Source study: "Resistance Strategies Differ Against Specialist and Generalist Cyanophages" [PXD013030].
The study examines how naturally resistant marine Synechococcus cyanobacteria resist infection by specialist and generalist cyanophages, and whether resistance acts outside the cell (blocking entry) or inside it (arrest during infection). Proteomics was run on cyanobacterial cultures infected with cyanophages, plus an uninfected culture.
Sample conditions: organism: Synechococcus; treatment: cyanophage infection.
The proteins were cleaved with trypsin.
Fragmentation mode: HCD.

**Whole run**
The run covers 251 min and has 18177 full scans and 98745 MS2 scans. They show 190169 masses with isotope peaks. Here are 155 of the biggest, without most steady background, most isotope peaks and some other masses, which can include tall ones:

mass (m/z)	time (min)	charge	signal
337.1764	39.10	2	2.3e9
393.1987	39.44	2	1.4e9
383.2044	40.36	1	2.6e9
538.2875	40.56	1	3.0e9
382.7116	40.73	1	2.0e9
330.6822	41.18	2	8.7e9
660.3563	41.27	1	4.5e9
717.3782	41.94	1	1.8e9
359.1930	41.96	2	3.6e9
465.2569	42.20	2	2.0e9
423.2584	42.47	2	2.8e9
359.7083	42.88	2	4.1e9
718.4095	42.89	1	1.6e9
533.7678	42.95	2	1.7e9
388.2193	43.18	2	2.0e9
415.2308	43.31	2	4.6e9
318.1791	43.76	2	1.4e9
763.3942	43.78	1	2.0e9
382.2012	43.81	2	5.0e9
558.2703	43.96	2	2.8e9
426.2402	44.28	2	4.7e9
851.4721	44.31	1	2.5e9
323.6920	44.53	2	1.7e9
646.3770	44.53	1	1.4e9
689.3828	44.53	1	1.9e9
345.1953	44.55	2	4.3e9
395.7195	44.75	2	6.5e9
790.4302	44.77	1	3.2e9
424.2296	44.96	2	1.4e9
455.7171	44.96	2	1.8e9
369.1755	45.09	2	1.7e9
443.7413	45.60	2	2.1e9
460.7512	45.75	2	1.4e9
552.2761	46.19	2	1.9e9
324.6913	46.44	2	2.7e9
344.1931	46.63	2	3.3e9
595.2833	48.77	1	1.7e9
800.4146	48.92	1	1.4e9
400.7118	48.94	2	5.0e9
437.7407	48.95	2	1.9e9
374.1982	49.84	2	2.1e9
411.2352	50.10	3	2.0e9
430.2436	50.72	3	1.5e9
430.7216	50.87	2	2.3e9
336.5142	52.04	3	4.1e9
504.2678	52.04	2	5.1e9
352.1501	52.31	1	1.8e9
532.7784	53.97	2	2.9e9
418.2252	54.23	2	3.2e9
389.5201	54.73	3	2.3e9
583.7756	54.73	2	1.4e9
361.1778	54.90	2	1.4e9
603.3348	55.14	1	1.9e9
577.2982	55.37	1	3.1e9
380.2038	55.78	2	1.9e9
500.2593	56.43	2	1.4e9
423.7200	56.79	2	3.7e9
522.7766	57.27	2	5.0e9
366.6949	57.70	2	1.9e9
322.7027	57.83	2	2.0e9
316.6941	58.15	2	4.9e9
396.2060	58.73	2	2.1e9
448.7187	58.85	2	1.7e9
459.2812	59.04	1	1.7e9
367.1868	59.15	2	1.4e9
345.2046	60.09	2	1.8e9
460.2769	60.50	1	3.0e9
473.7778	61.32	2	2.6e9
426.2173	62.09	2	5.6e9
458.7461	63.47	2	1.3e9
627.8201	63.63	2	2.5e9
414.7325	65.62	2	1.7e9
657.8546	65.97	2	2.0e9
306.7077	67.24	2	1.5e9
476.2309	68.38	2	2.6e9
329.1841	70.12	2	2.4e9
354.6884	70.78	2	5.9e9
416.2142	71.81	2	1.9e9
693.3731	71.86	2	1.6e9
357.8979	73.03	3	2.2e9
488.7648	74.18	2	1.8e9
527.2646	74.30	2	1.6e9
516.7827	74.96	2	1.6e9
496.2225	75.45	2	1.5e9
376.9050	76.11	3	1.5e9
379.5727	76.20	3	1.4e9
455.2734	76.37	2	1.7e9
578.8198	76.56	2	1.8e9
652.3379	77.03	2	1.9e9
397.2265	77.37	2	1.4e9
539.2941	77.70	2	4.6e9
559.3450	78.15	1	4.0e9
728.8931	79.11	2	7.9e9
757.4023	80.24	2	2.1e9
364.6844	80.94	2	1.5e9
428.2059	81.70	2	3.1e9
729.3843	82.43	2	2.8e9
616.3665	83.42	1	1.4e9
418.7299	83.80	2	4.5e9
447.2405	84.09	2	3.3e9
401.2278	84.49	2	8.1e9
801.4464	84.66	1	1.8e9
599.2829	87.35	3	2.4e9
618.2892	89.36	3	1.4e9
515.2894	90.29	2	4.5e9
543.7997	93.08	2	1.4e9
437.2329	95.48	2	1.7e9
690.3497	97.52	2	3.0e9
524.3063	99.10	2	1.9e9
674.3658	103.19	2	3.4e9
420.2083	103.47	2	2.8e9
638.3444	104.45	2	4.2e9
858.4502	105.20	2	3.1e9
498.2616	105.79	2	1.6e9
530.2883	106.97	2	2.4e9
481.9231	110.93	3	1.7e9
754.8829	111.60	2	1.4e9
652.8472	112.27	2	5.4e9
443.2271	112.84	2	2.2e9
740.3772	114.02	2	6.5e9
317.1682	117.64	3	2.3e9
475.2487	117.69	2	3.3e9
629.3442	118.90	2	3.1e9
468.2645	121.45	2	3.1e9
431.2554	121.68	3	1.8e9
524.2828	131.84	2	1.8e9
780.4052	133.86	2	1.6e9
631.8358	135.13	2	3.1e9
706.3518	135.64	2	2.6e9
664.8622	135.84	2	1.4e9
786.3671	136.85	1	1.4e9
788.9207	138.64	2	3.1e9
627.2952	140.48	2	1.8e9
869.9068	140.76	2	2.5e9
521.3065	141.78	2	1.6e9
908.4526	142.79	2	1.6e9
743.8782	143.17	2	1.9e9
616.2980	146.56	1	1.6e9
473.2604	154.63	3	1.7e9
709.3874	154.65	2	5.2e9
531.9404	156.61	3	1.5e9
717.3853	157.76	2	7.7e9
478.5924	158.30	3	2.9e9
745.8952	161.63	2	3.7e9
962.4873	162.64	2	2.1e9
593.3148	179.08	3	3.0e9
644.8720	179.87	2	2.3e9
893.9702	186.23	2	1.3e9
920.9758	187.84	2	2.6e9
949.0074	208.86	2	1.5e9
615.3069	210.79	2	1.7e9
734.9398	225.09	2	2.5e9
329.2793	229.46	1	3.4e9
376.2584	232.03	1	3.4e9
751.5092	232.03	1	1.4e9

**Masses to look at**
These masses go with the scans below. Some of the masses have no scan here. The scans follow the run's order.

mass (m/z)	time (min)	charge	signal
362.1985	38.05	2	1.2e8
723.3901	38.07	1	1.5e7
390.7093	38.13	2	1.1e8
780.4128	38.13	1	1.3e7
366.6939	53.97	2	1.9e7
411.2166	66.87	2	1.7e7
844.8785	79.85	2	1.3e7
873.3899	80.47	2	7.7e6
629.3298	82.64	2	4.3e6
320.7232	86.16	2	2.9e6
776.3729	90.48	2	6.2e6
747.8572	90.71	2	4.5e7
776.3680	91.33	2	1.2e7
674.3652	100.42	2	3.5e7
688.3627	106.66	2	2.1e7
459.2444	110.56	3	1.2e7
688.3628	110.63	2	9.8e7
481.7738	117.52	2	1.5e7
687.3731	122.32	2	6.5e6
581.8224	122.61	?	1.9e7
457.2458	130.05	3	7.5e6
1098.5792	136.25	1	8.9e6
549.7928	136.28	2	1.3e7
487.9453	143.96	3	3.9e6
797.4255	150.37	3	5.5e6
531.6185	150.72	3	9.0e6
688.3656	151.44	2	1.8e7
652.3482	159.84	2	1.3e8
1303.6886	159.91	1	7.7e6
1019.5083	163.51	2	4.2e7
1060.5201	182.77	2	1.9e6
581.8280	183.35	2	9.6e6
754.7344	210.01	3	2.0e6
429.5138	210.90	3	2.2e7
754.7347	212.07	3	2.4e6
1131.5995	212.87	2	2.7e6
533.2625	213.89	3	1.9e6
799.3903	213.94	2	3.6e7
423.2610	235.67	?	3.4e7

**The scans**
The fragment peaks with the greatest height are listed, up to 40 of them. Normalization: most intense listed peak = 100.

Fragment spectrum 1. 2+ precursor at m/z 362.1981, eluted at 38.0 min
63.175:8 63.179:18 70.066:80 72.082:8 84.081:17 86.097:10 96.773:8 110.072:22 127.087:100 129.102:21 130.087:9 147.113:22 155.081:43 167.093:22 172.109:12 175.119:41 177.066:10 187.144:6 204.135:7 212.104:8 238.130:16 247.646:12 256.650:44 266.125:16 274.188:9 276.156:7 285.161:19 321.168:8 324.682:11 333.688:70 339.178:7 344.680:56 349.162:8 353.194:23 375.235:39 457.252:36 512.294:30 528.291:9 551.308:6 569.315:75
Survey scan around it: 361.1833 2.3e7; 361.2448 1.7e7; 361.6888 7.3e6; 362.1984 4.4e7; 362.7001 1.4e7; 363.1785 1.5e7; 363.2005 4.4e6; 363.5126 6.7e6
Candidate: GPGHTVR (firm, 99%)
Ion assignments: 70.066: Imm-P | 72.082: Imm-V | 110.072: Imm-H | 127.087: a2 | 155.081: b2 | 175.119: y1 | 212.104: b3 | 247.646: y4-H2O(2+) | 256.650: y4(2+) | 274.188: y2 | 276.156: y5-H2O(2+) | 285.161: y5(2+) | 321.168: a4 | 324.682: y6-H2O(2+) | 333.688: y6(2+) | 349.162: b4 | 353.194: prec-H2O(2+) | 375.235: y3 | 512.294: y4 | 551.308: y5-H2O | 569.315: y5

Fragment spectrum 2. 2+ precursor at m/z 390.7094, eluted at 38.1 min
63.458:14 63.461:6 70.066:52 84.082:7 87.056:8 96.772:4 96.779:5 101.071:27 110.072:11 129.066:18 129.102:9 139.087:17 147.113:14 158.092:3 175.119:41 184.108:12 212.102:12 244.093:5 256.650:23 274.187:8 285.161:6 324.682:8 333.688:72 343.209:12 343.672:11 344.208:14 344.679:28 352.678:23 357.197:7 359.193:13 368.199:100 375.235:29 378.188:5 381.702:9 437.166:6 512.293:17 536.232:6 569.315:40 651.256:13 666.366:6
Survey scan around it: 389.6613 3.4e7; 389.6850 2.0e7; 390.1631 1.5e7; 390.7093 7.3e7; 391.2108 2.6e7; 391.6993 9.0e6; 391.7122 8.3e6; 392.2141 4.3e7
Relative to scan 1, this peptide measures about 57.02 Da heavier. Recurring here: scan 1's y1, y2, y3, y4, y4(2+), y5, y5(2+) and y6(2+). Moved by the same mass: scan 1's b2 to 212.102.
Candidate: [+57.0215]-GPGHTVR (good, 85%); alternatively anything else (speculative, 15%)
Ion assignments: 70.066: Imm-P | 87.056: a1 | 110.072: Imm-H | 158.092: y1-NH3 | 175.119: y1 | 184.108: a2 | 212.102: b2 | 256.650: y4(2+) | 274.187: y2 | 285.161: y5(2+) | 324.682: y6-H2O(2+) | 333.688: y6(2+) | 375.235: y3 | 381.702: prec-H2O(2+) | 512.293: y4 | 569.315: y5 | 666.366: y6

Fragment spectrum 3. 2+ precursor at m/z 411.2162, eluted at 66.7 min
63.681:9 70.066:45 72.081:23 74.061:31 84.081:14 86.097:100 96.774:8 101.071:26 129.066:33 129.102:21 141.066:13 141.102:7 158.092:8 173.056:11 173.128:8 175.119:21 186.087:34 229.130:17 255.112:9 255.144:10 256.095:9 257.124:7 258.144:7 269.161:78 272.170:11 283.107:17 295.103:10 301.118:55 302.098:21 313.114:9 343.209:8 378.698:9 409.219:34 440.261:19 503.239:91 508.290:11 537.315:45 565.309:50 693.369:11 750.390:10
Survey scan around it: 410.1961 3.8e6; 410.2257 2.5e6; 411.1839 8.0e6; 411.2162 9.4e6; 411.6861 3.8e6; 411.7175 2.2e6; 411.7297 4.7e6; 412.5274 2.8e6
Candidate: AGGAGVSFR (firm, 99%)
Ion assignments: 72.081: Imm-V | 101.071: a2 | 129.066: b2 | 158.092: a3 | 175.119: y1 | 186.087: b3 | 229.130: a4 | 257.124: b4 | 409.219: y3 | 508.290: y4 | 565.309: y5 | 693.369: y7 | 750.390: y8

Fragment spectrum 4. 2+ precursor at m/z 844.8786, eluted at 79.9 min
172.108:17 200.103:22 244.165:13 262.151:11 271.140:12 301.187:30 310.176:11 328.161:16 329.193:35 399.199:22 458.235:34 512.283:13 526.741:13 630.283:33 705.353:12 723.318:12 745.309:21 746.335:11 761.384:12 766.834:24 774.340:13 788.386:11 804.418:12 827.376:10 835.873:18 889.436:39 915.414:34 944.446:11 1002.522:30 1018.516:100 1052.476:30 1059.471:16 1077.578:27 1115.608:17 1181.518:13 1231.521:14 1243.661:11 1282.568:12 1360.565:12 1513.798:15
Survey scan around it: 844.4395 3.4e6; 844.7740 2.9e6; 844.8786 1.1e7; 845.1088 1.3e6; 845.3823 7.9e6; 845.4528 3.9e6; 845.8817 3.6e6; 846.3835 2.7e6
Candidate: GVSYTEHAVDGDEPGR (firm, 99%)
Ion assignments: 329.193: y3 | 458.235: y4 | 526.741: y10(2+) | 630.283: y6 | 723.318: y13(2+) | 745.309: y7 | 766.834: y14(2+) | 774.340: b7 | 835.873: prec-H2O(2+) | 915.414: y9 | 944.446: b9 | 1052.476: y10 | 1059.471: b10 | 1181.518: y11 | 1231.521: b12 | 1282.568: y12 | 1360.565: b13

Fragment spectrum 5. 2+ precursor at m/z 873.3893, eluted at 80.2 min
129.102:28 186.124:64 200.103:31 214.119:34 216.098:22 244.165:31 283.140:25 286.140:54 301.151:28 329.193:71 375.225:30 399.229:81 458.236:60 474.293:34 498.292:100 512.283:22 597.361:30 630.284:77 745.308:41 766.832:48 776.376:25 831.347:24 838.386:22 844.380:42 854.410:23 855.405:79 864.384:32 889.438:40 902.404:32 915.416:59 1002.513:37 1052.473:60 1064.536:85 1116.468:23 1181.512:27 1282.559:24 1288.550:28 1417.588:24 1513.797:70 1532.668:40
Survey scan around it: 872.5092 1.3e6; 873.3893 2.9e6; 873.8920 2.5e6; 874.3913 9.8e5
Candidate: [+57.0215]-GVSYTEHAVDGDEPGR (tentative, 45%); alternatively anything else (tentative, 55%)
Ion assignments: 186.124: a2 | 214.119: b2 | 283.140: b3-H2O | 286.140: internal-AVD | 301.151: b3 | 329.193: y3 | 458.236: y4 | 630.284: y6 | 745.308: y7 | 766.832: y14(2+) | 844.380: y8 | 864.384: prec-H2O(2+) | 902.404: b8 | 915.416: y9 | 1052.473: y10 | 1181.512: y11 | 1282.559: y12 | 1288.550: b12 | 1417.588: b13 | 1532.668: y14

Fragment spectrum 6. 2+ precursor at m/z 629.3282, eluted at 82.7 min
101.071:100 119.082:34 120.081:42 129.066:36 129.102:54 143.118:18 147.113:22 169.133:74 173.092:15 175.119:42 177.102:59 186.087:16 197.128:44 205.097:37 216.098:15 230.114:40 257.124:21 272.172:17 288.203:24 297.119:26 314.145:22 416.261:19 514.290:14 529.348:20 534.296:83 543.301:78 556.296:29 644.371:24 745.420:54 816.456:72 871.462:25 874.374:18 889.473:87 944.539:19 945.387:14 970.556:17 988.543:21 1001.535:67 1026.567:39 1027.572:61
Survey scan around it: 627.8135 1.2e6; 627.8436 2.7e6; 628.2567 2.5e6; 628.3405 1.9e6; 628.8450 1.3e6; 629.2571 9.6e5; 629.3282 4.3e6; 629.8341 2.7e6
Candidate: GAQGQATDIQIR (firm, 99%)
Ion assignments: 101.071: a2 | 129.066: b2 | 175.119: y1 | 257.124: b3 | 288.203: y2 | 297.119: b4-NH3 | 314.145: b4 | 416.261: y3 | 529.348: y4 | 556.296: y10-H2O(2+) | 644.371: y5 | 745.420: y6 | 816.456: y7 | 1001.535: y9

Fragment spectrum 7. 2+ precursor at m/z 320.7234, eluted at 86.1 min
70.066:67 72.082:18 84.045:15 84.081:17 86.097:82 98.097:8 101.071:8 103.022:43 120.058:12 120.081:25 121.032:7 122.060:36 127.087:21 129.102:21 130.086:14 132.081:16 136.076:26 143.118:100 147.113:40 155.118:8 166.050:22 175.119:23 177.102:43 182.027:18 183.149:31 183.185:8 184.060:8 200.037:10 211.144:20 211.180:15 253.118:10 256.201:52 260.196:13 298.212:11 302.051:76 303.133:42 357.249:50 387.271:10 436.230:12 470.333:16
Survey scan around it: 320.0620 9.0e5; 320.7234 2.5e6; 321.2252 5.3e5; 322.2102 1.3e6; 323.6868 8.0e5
Candidate: not identified

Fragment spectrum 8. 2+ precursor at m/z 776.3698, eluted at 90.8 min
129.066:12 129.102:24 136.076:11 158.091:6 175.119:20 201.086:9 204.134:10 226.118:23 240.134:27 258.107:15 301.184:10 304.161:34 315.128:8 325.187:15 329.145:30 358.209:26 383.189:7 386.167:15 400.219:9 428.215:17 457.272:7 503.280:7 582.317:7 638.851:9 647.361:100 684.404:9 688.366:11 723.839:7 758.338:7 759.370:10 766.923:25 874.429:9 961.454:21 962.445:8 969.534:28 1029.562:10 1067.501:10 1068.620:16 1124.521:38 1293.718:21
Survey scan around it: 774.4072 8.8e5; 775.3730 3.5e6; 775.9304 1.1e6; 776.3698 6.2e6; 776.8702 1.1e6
Candidate: GAEAVYSDAGQAE[+57.0215]VK (tentative, 60%); alternatively GAEAVYSDAGQAEVK[+57.0215] (speculative, 10%); alternatively anything else (speculative, 30%)
Same sequence; the site is what is uncertain.
Ion assignments under the best match: 129.066: b2 | 129.102: y1-H2O | 136.076: Imm-Y | 258.107: b3 | 329.145: b4 | 386.167: internal-QAE[+57.0215] | 400.219: a5 | 428.215: b5 | 503.280: y4 | 688.366: y6 | 874.429: y8 | 961.454: y9 | 1124.521: y10

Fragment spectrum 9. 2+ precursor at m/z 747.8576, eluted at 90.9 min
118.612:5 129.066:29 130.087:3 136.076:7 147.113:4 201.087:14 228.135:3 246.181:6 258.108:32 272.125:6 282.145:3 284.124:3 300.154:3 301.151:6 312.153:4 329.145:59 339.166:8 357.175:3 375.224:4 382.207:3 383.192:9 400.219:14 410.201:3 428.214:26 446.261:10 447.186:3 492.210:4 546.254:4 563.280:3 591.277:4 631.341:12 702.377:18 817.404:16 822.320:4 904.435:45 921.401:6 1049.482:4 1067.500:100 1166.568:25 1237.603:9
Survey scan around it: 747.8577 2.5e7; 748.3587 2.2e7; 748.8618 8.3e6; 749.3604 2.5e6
Candidate: GAEAVYSDAGQAEVK (firm, 99%)
Ion assignments: 129.066: b2 | 130.087: y1-NH3 | 136.076: Imm-Y | 147.113: y1 | 201.087: internal-AE | 246.181: y2 | 258.108: b3 | 272.125: internal-AEA | 282.145: internal-EAV-H2O | 300.154: internal-EAV | 301.151: a4 | 329.145: b4 | 375.224: y3 | 400.219: a5 | 410.201: b5-H2O | 428.214: b5 | 446.261: y4 | 563.280: a6 | 591.277: b6 | 631.341: y6 | 702.377: y7 | 817.404: y8 | 904.435: y9 | 921.401: b10 | 1049.482: y10-H2O | 1067.500: y10 | 1166.568: y11 | 1237.603: y12

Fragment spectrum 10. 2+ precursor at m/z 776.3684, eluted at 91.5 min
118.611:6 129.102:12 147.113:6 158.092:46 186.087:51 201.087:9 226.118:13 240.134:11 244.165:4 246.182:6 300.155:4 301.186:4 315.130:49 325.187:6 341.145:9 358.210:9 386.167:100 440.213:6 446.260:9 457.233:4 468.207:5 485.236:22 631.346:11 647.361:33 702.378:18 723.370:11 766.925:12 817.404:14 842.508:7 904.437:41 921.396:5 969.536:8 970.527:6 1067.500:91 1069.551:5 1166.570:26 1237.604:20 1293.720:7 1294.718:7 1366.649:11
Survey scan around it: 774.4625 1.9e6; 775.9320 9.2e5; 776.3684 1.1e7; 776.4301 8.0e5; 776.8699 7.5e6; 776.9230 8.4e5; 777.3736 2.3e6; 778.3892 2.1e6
Relative to scan 9, the neutral mass is about 57.02 Da heavier. The peaks in common include that scan's y4, y6, y7, y8, y9, y10, y11 and y12. Shifted by that mass: that scan's b2 to 186.087, b3 to 315.130, b4 to 386.167, b5 to 485.236.
Candidate: [+57.0215]-GAEAVYSDAGQAEVK (fair, 70%); alternatively anything else (speculative, 30%)
Ion assignments: 129.102: y1-H2O | 147.113: y1 | 158.092: a2 | 186.087: b2 | 201.087: internal-AE | 246.182: y2 | 300.155: internal-EAV | 315.130: b3 | 386.167: b4 | 446.260: y4 | 485.236: b5 | 631.346: y6 | 702.378: y7 | 817.404: y8 | 904.437: y9 | 921.396: b9 | 1067.500: y10 | 1166.570: y11 | 1237.604: y12 | 1366.649: y13

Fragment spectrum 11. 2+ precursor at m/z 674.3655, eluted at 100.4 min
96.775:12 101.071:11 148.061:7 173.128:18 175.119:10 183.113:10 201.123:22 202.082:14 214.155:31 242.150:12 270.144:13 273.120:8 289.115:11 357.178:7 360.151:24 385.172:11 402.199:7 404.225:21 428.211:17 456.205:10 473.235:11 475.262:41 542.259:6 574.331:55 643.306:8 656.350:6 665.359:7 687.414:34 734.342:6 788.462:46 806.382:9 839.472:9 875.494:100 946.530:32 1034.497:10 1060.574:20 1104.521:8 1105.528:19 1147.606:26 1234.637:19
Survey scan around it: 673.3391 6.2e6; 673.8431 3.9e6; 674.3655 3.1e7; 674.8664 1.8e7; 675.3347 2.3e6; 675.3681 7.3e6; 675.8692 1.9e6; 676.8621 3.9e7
Candidate: ISSNASTIVASAAR (firm, 99%)
Ion assignments: 173.128: a2 | 175.119: y1 | 183.113: b2-H2O | 201.123: b2 | 202.082: internal-SN | 270.144: b3-H2O | 273.120: internal-SNA | 289.115: internal-SSN | 360.151: internal-SSNA | 385.172: b4-NH3 | 402.199: b4 | 404.225: y4 | 456.205: b5-NH3 | 473.235: b5 | 475.262: y5 | 542.259: b6-H2O | 574.331: y6 | 643.306: b7-H2O | 665.359: prec-H2O(2+) | 687.414: y7 | 788.462: y8 | 875.494: y9 | 946.530: y10 | 1060.574: y11 | 1147.606: y12 | 1234.637: y13

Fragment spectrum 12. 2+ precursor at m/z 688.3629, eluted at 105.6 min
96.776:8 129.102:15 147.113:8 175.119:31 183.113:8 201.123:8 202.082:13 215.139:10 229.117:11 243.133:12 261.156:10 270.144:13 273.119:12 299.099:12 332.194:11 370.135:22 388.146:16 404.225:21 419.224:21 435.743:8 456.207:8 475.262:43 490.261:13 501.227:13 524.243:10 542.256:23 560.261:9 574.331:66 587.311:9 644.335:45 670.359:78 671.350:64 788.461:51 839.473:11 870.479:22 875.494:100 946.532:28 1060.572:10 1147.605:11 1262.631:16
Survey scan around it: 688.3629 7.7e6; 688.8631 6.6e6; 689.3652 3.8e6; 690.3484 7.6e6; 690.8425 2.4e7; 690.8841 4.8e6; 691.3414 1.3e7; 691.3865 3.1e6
Compared with scan 11, this peptide measures about 27.99 Da heavier. Recurring here: that scan's y4, y5, y6, y8, y9, y10, y11 and y12. Moved by the same mass: scan 11's b2 to 229.117, b5 to 501.227, y13 to 1262.631.
Candidate: IS[+27.9949]SNASTIVASAAR (tentative, 60%); alternatively ISS[+27.9949]NASTIVASAAR (speculative, 25%); alternatively anything else (speculative, 15%)
Same sequence; the site is what is uncertain.
Ion assignments under the best match: 175.119: y1 | 201.123: a2 | 202.082: internal-SN | 215.139: internal-TI | 229.117: b2 | 273.119: internal-SNA | 388.146: internal-S[+27.9949]SNA | 404.225: y4 | 475.262: y5 | 501.227: b5 | 574.331: y6 | 788.461: y8 | 875.494: y9 | 946.532: y10 | 1060.572: y11 | 1147.605: y12 | 1262.631: y13

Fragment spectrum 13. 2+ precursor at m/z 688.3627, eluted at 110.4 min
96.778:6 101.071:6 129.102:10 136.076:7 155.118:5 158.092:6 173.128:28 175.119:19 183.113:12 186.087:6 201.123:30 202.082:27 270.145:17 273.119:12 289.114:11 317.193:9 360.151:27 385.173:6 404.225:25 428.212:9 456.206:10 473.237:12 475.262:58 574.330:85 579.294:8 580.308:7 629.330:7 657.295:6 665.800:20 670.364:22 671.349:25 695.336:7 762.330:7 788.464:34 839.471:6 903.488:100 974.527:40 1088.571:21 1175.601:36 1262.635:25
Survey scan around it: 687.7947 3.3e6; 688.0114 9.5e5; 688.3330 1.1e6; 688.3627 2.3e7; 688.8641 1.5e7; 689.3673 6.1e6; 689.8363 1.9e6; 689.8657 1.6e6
Compared with scan 11, the neutral mass is about 27.99 Da heavier. The peaks in common include that scan's b2, b5, y1, y4, y5, y6 and y8. Moved by the same mass: that scan's y9 to 903.488, y10 to 974.527, y11 to 1088.571, y12 to 1175.601, y13 to 1262.635.
Candidate: ISSNAS[+27.9949]TIVASAAR (good, 90%)
Ion assignments: 158.092: y1-NH3 | 173.128: a2 | 175.119: y1 | 183.113: b2-H2O | 186.087: internal-NA | 201.123: b2 | 202.082: internal-SN | 270.145: b3-H2O | 273.119: internal-SNA | 289.114: internal-SSN | 317.193: y3 | 360.151: internal-SSNA | 385.173: b4-NH3 | 404.225: y4 | 456.206: b5-NH3 | 473.237: b5 | 475.262: y5 | 574.330: y6 | 579.294: y12-H2O(2+) | 788.464: y8 | 903.488: y9 | 974.527: y10 | 1088.571: y11 | 1175.601: y12 | 1262.635: y13

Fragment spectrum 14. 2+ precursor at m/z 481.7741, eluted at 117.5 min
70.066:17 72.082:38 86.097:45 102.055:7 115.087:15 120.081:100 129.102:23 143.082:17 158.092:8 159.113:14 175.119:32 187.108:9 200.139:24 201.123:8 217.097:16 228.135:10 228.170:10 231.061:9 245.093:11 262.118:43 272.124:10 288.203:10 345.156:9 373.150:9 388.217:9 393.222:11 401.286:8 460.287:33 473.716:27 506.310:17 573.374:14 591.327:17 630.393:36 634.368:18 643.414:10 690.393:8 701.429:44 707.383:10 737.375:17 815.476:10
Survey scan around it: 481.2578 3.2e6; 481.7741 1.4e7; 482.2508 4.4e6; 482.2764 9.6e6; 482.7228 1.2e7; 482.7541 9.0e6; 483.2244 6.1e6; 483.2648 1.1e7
Candidate: FNAGLATLR (firm, 99%)
Ion assignments: 86.097: Imm-L/I | 120.081: Imm-F | 158.092: y1-NH3 | 175.119: y1 | 245.093: b2-NH3 | 262.118: b2 | 288.203: y2 | 373.150: b4-NH3 | 460.287: y4 | 573.374: y5 | 630.393: y6 | 701.429: y7 | 815.476: y8

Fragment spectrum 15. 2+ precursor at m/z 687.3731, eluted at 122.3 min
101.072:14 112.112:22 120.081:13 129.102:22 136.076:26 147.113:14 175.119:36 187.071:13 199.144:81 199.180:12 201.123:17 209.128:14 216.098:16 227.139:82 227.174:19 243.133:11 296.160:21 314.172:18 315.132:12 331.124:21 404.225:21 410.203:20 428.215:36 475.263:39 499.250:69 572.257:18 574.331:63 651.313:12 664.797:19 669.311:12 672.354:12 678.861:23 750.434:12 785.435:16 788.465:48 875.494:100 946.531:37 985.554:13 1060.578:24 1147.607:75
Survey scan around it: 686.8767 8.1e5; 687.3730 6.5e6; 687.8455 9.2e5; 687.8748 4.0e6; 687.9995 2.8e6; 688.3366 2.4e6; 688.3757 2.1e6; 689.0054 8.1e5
Relative to scan 11, this peptide measures about 26.02 Da heavier. The peaks in common include that scan's y4, y5, y6, y8, y9, y10, y11 and y12. Shifted by that mass: scan 11's b2 to 227.139, b4 to 428.215, b5 to 499.250.
Candidate: [+26.0157]-ISSNASTIVASAAR (good, 90%)
Ion assignments: 112.112: a1 | 175.119: y1 | 199.144: a2 | 209.128: b2-H2O | 227.139: b2 | 296.160: b3-H2O | 314.172: b3 | 404.225: y4 | 410.203: b4-H2O | 428.215: b4 | 475.263: y5 | 499.250: b5 | 574.331: y6 | 678.861: prec-NH3(2+) | 788.465: y8 | 875.494: y9 | 946.531: y10 | 1060.578: y11 | 1147.607: y12

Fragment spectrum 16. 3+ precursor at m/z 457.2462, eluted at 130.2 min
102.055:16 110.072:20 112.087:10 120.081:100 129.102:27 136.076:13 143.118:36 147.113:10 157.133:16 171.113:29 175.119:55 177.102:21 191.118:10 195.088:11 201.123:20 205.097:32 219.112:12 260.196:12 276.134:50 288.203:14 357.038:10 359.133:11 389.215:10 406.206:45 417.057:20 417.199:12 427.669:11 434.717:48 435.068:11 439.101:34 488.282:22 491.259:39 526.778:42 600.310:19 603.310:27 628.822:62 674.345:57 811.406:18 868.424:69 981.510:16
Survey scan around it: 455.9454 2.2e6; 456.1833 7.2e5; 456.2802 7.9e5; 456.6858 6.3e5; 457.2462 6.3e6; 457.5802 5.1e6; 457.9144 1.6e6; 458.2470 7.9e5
Candidate: IGFAIGHADVVDR (firm, 99%)
Ion assignments: 110.072: Imm-H | 112.087: Imm-R-NH3 | 120.081: Imm-F | 143.118: a2 | 171.113: b2 | 175.119: y1 | 177.102: internal-GF-CO | 191.118: internal-FA-CO | 195.088: internal-GH | 205.097: internal-GF | 219.112: internal-FA | 276.134: internal-GFA | 389.215: b4 | 406.206: y7(2+) | 434.717: y8(2+) | 488.282: y4 | 491.259: b10(2+) | 526.778: y10(2+) | 600.310: y11(2+) | 603.310: y5 | 628.822: y12(2+) | 674.345: y6 | 811.406: y7 | 868.424: y8 | 981.510: b10

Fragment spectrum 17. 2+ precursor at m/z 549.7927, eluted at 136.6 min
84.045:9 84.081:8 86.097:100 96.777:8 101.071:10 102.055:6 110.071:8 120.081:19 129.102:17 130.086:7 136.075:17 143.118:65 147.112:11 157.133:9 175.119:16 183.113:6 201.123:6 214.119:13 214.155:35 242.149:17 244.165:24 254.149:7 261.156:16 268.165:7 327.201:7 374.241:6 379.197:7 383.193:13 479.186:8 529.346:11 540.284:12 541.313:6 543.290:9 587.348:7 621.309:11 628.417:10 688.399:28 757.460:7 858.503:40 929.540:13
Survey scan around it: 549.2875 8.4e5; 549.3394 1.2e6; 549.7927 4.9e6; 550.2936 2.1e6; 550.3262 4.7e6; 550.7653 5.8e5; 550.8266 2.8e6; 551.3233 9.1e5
Candidate: [-17.0265]-QDAITNVINK (firm, 99%)
Ion assignments: 84.045: a1 | 84.081: Imm-K-NH3 | 86.097: Imm-L/I | 101.071: Imm-Q | 129.102: y1-H2O | 130.086: y1-NH3 | 147.112: y1 | 261.156: y2 | 327.201: internal-NVI | 374.241: y3 | 587.348: y5 | 688.399: y6

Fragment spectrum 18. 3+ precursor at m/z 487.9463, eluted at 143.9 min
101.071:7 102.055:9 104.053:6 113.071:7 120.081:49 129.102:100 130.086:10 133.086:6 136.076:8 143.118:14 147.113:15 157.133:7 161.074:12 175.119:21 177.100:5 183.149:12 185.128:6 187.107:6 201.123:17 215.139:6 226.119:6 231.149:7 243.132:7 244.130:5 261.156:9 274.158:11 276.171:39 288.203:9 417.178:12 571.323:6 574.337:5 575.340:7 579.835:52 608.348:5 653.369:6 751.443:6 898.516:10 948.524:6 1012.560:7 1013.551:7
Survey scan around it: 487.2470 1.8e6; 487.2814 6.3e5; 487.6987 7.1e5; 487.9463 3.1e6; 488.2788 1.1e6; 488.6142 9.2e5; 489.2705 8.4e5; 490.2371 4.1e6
Candidate: [+57.0215]-VFPISRPSLFNK (good, 85%); alternatively anything else (speculative, 15%)
Ion assignments: 120.081: Imm-F | 129.102: a1 | 130.086: y1-NH3 | 147.113: y1 | 201.123: internal-IS | 244.130: y2-NH3 | 261.156: y2 | 276.171: a2 | 571.323: y10-NH3(2+) | 579.835: y10(2+) | 653.369: y11(2+) | 948.524: y8

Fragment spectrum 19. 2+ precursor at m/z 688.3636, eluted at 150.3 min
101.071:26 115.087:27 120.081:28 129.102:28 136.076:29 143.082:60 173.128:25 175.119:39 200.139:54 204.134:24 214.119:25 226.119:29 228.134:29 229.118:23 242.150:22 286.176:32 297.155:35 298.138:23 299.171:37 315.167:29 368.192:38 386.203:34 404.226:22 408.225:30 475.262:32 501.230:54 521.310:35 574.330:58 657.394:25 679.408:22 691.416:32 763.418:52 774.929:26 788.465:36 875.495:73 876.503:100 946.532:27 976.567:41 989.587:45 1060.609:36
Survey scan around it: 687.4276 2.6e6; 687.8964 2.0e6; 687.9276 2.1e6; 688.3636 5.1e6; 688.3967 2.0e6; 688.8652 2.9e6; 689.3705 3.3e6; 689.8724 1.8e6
Candidate: IS[+27.9949]SNASTIVASAAR (tentative, 45%); alternatively [+27.9949]-ISSNASTIVASAAR (tentative, 40%); alternatively anything else (speculative, 15%)
Same sequence; the site is what is uncertain.
Ion assignments under the best match: 175.119: y1 | 229.118: b2 | 298.138: b3-H2O | 404.226: y4 | 475.262: y5 | 501.230: b5 | 574.330: y6 | 788.465: y8 | 875.495: y9 | 946.532: y10

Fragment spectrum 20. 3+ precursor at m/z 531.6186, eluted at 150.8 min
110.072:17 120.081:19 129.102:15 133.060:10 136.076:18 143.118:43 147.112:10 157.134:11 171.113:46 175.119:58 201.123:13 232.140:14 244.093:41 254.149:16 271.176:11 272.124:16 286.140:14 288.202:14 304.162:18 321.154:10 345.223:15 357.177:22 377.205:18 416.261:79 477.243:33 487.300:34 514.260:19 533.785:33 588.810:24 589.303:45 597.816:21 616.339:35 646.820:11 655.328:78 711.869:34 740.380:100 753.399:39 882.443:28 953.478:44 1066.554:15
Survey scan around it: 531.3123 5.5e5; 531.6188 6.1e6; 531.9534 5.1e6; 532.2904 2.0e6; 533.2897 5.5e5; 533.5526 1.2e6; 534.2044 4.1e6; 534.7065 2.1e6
Candidate: LGLDQLAEHEAALGR (firm, 99%)
Ion assignments: 110.072: Imm-H | 143.118: a2 | 171.113: b2 | 175.119: y1 | 232.140: y2 | 244.093: internal-DQ | 272.124: internal-EAA | 286.140: internal-GLD | 345.223: y3 | 357.177: internal-LDQ | 377.205: y7(2+) | 416.261: y4 | 477.243: y9(2+) | 487.300: y5 | 533.785: y10(2+) | 588.810: y11-H2O(2+) | 597.816: y11(2+) | 616.339: y6 | 646.820: y12-NH3(2+) | 655.328: y12(2+) | 711.869: y13(2+) | 740.380: y14(2+) | 753.399: y7 | 882.443: y8 | 953.478: y9 | 1066.554: y10

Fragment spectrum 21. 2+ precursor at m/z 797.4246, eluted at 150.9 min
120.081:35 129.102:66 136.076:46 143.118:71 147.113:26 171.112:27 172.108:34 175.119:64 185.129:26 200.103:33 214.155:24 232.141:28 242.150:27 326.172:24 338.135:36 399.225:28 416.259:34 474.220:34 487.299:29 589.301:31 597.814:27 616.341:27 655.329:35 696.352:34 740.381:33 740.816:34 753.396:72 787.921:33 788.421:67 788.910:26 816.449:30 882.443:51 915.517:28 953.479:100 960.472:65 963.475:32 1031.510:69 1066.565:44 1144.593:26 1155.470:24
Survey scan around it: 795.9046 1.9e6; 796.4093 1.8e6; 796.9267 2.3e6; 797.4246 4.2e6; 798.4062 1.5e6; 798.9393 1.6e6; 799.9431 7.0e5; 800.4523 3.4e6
Candidate: LGLDQLAEHEAALGR with an M+1 precursor (firm, 99%)
Ion assignments: 143.118: a2 | 171.112: b2 | 175.119: y1 | 185.129: internal-LA | 214.155: internal-QL-CO | 232.141: y2 | 242.150: internal-QL | 399.225: b4 | 416.259: y4 | 487.299: y5 | 589.301: b11(2+) | 597.814: y11(2+) | 616.341: y6 | 655.329: y12(2+) | 740.381: y14(2+) | 753.396: y7 | 787.921: prec-H2O(2+) | 788.421: prec-H2O(2+) iso1 | 882.443: y8 | 953.479: y9 | 960.472: b9-NH3 | 1066.565: y10

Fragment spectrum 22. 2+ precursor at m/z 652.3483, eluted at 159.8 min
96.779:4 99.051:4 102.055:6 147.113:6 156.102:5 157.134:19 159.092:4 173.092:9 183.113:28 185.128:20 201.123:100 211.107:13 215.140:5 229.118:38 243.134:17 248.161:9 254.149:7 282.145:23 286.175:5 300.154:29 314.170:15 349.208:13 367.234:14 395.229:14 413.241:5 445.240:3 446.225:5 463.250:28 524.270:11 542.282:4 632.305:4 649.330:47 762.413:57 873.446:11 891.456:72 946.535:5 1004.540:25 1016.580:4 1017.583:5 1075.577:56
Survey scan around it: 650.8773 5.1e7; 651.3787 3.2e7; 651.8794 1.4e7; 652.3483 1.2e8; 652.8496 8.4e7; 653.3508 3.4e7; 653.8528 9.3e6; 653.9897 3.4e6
Candidate: EVALELWNTTK (firm, 99%)
Ion assignments: 102.055: a1 | 147.113: y1 | 157.134: internal-AL-CO | 159.092: Imm-W | 185.128: internal-AL | 201.123: a2 | 211.107: b2-H2O | 215.140: internal-LE-CO | 229.118: b2 | 243.134: internal-LE | 248.161: y2 | 282.145: b3-H2O | 300.154: b3 | 314.170: internal-ALE | 349.208: y3 | 395.229: b4-H2O | 413.241: b4 | 445.240: y4-H2O | 463.250: y4 | 524.270: b5-H2O | 542.282: b5 | 632.305: y5-NH3 | 649.330: y5 | 762.413: y6 | 873.446: y7-H2O | 891.456: y7 | 1004.540: y8 | 1075.577: y9

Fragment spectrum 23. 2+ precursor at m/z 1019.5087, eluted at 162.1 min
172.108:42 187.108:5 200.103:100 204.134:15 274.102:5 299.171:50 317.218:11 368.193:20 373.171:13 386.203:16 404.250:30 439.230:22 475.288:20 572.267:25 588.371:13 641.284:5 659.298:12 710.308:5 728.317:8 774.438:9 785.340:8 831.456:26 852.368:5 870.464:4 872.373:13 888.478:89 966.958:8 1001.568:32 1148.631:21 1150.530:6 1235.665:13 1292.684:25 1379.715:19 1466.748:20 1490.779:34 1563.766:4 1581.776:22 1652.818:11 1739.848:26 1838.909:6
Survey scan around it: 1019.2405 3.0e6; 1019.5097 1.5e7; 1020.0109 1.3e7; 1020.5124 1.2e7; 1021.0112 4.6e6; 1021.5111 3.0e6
Candidate: unidentified

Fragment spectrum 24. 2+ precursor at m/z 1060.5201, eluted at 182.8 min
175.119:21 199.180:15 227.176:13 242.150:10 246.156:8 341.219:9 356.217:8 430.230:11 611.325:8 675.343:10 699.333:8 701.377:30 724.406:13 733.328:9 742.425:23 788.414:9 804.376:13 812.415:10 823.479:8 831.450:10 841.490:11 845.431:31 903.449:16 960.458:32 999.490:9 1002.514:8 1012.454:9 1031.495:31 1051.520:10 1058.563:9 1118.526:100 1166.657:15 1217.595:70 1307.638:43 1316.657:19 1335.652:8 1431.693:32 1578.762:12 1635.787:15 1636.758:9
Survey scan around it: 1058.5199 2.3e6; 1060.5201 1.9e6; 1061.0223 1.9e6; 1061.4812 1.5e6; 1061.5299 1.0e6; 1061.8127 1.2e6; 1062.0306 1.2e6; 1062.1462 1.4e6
Candidate: LLEEGFDVVSADGSPNMLAR (firm, 99%)
Ion assignments: 175.119: y1 | 199.180: a2 | 227.176: b2 | 246.156: y2 | 356.217: b3 | 701.377: y6 | 788.414: y7 | 804.376: b7 | 845.431: y8 | 903.449: b8 | 960.458: y9 | 1002.514: b9 | 1031.495: y10 | 1051.520: prec-H2O(2+) | 1118.526: y11 | 1217.595: y12 | 1316.657: y13 | 1431.693: y14 | 1578.762: y15 | 1635.787: y16

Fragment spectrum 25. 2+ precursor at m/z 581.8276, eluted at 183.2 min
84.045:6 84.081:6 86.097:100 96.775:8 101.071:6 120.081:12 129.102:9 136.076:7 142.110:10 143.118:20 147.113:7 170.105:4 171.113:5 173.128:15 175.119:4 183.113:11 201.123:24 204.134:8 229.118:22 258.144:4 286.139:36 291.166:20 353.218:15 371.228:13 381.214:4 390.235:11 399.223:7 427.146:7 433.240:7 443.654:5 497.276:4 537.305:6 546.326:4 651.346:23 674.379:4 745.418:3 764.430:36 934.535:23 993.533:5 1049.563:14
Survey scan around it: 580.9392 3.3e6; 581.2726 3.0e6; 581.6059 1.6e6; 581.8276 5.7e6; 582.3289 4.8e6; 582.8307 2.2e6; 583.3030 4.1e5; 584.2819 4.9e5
Candidate: LDGLLNFVSGK (firm, 99%)
Ion assignments: 84.081: Imm-K-NH3 | 86.097: Imm-L/I | 120.081: Imm-F | 129.102: y1-H2O | 143.118: internal-GL-CO | 147.113: y1 | 171.113: internal-GL | 201.123: a2 | 204.134: y2 | 229.118: b2 | 258.144: a3 | 286.139: b3 | 291.166: y3 | 371.228: a4 | 381.214: b4-H2O | 390.235: y4 | 399.223: b4 | 537.305: y5 | 651.346: y6 | 764.430: y7 | 934.535: y9 | 1049.563: y10

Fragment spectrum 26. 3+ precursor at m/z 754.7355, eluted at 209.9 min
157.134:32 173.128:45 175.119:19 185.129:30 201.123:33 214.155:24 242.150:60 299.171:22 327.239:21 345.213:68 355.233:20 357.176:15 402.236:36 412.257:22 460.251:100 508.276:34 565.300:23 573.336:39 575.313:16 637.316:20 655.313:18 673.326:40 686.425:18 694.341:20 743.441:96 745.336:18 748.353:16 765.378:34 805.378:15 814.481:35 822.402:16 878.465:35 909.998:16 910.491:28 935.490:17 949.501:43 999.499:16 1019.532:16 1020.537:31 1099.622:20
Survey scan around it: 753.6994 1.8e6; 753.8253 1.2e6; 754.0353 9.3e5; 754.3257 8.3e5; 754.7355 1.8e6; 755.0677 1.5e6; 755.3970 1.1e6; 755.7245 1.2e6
Candidate: [+57.0215]-LAGLLSLDAETTAALQEYPTK (speculative, 30%); alternatively LAGLLSLD[+57.0215]AETTAALQEYPTK (speculative, 10%); alternatively LAGLLSLDAE[+57.0215]TTAALQEYPTK (speculative, 10%); alternatively anything else (tentative, 50%)
Same sequence; the site is what is uncertain.
Ion assignments under the best match: 214.155: a2 | 242.150: b2 | 299.171: b3 | 345.213: y3 | 355.233: internal-AGLL | 412.257: b4 | 508.276: y4 | 637.316: y5 | 748.353: y6-NH3 | 765.378: y6 | 878.465: y7 | 949.501: y8 | 1020.537: y9

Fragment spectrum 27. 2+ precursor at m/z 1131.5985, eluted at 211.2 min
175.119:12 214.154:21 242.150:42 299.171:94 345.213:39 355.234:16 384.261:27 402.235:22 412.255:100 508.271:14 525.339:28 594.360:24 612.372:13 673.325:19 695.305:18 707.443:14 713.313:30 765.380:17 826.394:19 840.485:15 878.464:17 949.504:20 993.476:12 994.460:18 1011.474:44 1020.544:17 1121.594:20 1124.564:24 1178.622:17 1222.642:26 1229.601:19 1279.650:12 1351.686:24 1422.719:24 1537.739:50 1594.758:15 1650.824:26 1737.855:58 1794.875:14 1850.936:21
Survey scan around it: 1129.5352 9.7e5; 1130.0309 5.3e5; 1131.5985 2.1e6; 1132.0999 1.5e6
Candidate: [+57.0215]-LAGLLSLDAETTAALQEYPTK (fair, 70%); alternatively anything else (speculative, 30%)
Ion assignments: 214.154: a2 | 242.150: b2 | 299.171: b3 | 345.213: y3 | 355.234: internal-AGLL | 384.261: a4 | 412.255: b4 | 508.271: y4 | 525.339: b5 | 594.360: b6-H2O | 612.372: b6 | 707.443: b7-H2O | 765.380: y6 | 840.485: b8 | 878.464: y7 | 949.504: y8 | 1020.544: y9 | 1121.594: y10 | 1222.642: y11 | 1351.686: y12 | 1422.719: y13 | 1537.739: y14 | 1650.824: y15 | 1737.855: y16 | 1850.936: y17

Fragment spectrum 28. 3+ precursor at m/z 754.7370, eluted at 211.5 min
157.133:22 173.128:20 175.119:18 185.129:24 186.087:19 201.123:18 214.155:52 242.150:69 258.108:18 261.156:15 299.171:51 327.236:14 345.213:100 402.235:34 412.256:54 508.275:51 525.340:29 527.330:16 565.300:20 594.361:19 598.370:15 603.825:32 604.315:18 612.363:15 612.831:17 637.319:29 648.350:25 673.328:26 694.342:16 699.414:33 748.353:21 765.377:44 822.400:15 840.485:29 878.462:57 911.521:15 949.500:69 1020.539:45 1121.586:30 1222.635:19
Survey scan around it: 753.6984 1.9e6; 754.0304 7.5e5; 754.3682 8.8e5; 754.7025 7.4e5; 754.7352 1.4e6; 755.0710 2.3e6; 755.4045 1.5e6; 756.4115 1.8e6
Candidate: [+57.0215]-LAGLLSLDAETTAALQEYPTK (fair, 70%); alternatively anything else (speculative, 30%)
Ion assignments: 157.133: internal-AL-CO | 173.128: internal-LS-CO | 185.129: internal-AL | 201.123: internal-LS | 214.155: a2 | 242.150: b2 | 258.108: internal-QE | 299.171: b3 | 345.213: y3 | 412.256: b4 | 508.275: y4 | 525.340: b5 | 594.361: b6-H2O | 637.319: y5 | 748.353: y6-NH3 | 765.377: y6 | 840.485: b8 | 878.462: y7 | 911.521: b9 | 949.500: y8 | 1020.539: y9 | 1121.586: y10 | 1222.635: y11

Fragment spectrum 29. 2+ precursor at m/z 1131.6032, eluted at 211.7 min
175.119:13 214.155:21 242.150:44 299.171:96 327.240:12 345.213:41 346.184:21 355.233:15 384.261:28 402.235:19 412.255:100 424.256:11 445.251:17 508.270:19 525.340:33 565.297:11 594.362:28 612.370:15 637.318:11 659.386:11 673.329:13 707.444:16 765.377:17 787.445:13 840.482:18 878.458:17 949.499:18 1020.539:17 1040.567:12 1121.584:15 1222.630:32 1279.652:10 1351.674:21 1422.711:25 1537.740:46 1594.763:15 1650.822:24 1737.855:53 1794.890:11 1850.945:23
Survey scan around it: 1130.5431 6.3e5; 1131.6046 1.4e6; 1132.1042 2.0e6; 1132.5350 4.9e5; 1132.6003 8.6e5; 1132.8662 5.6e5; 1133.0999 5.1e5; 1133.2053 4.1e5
Candidate: [+57.0215]-LAGLLSLDAETTAALQEYPTK (speculative, 35%); alternatively anything else (fair, 65%)
Ion assignments: 214.155: a2 | 242.150: b2 | 299.171: b3 | 345.213: y3 | 355.233: internal-AGLL | 384.261: a4 | 412.255: b4 | 525.340: b5 | 594.362: b6-H2O | 612.370: b6 | 637.318: y5 | 707.444: b7-H2O | 765.377: y6 | 840.482: b8 | 878.458: y7 | 949.499: y8 | 1020.539: y9 | 1040.567: b10 | 1121.584: y10 | 1222.630: y11 | 1351.674: y12 | 1422.711: y13 | 1537.740: y14 | 1650.822: y15 | 1737.855: y16 | 1850.945: y17

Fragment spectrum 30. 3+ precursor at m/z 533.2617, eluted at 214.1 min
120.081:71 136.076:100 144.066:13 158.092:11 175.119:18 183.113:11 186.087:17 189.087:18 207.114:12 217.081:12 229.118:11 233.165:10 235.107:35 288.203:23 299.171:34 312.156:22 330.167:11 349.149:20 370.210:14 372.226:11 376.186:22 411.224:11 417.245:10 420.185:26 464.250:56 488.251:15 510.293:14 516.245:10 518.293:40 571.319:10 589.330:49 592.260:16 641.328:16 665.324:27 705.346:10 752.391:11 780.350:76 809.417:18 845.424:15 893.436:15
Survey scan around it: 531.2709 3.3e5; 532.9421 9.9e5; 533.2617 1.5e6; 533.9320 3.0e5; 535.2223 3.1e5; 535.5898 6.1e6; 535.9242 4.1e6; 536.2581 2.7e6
Candidate: DTLFDLLDSNPGYK (firm, 99%)
Ion assignments: 120.081: Imm-F | 136.076: Imm-Y | 189.087: a2 | 217.081: b2 | 229.118: internal-DL | 312.156: b3-H2O | 330.167: b3 | 376.186: internal-LFD | 464.250: y4 | 592.260: b5 | 665.324: y6 | 705.346: b6 | 780.350: y7 | 893.436: y8

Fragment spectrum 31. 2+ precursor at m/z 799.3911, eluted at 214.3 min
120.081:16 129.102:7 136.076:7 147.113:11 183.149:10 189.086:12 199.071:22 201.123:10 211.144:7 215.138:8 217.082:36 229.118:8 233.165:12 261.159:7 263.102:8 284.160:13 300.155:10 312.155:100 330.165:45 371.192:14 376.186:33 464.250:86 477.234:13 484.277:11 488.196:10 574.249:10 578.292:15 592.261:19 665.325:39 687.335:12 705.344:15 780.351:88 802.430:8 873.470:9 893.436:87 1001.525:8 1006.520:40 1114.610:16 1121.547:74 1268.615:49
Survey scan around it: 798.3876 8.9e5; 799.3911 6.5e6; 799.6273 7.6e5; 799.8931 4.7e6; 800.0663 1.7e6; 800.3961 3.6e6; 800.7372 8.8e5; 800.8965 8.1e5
Same neutral mass as scan 30, in a different charge state and at about the same time. Shared peaks include scan 30's b2, b3, b5, b6, y4, y6, y7 and y8.
Candidate: DTLFDLLDSNPGYK (firm, 99%)
Ion assignments: 120.081: Imm-F | 129.102: y1-H2O | 136.076: Imm-Y | 147.113: y1 | 189.086: a2 | 199.071: b2-H2O | 201.123: internal-DL-CO | 215.138: internal-TL | 217.082: b2 | 229.118: internal-DL | 233.165: internal-LF-CO | 261.159: internal-LF | 263.102: internal-FD | 312.155: b3-H2O | 330.165: b3 | 376.186: internal-LFD | 464.250: y4 | 477.234: b4 | 574.249: b5-H2O | 578.292: y5 | 592.261: b5 | 665.325: y6 | 687.335: b6-H2O | 705.344: b6 | 780.351: y7 | 893.436: y8 | 1006.520: y9 | 1121.547: y10 | 1268.615: y11

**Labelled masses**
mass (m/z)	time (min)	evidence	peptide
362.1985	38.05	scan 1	GPGHTVR
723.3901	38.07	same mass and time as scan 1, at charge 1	GPGHTVR
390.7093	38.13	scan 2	[+57.0215]-GPGHTVR
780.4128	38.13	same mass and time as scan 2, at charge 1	[+57.0215]-GPGHTVR
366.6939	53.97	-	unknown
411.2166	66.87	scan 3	AGGAGVSFR
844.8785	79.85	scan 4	GVSYTEHAVDGDEPGR
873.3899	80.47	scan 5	[+57.0215]-GVSYTEHAVDGDEPGR (only a guess)
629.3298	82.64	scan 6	GAQGQATDIQIR
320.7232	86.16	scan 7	unknown
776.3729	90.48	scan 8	GAEAVYSDAGQAE[+57.0215]VK (uncertain)
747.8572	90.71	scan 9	GAEAVYSDAGQAEVK
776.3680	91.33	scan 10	[+57.0215]-GAEAVYSDAGQAEVK (uncertain)
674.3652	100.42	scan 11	ISSNASTIVASAAR
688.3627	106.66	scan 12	IS[+27.9949]SNASTIVASAAR (site uncertain)
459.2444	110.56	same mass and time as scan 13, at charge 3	ISSNAS[+27.9949]TIVASAAR
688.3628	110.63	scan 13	ISSNAS[+27.9949]TIVASAAR
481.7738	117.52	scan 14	FNAGLATLR
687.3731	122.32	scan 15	[+26.0157]-ISSNASTIVASAAR
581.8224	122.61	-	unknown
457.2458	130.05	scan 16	IGFAIGHADVVDR
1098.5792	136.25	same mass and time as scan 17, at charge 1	[-17.0265]-QDAITNVINK
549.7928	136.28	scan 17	[-17.0265]-QDAITNVINK
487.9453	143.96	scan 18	[+57.0215]-VFPISRPSLFNK
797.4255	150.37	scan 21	LGLDQLAEHEAALGR with an M+1 precursor
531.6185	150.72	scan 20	LGLDQLAEHEAALGR
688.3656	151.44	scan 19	IS[+27.9949]SNASTIVASAAR (site uncertain)
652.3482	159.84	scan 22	EVALELWNTTK
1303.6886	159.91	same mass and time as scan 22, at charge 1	EVALELWNTTK
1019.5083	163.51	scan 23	unknown
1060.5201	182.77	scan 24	LLEEGFDVVSADGSPNMLAR
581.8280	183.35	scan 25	LDGLLNFVSGK
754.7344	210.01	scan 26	[+57.0215]-LAGLLSLDAETTAALQEYPTK (only a guess)
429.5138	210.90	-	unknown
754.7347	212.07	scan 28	[+57.0215]-LAGLLSLDAETTAALQEYPTK (uncertain)
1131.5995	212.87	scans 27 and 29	[+57.0215]-LAGLLSLDAETTAALQEYPTK (uncertain)
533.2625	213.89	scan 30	DTLFDLLDSNPGYK
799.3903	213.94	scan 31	DTLFDLLDSNPGYK
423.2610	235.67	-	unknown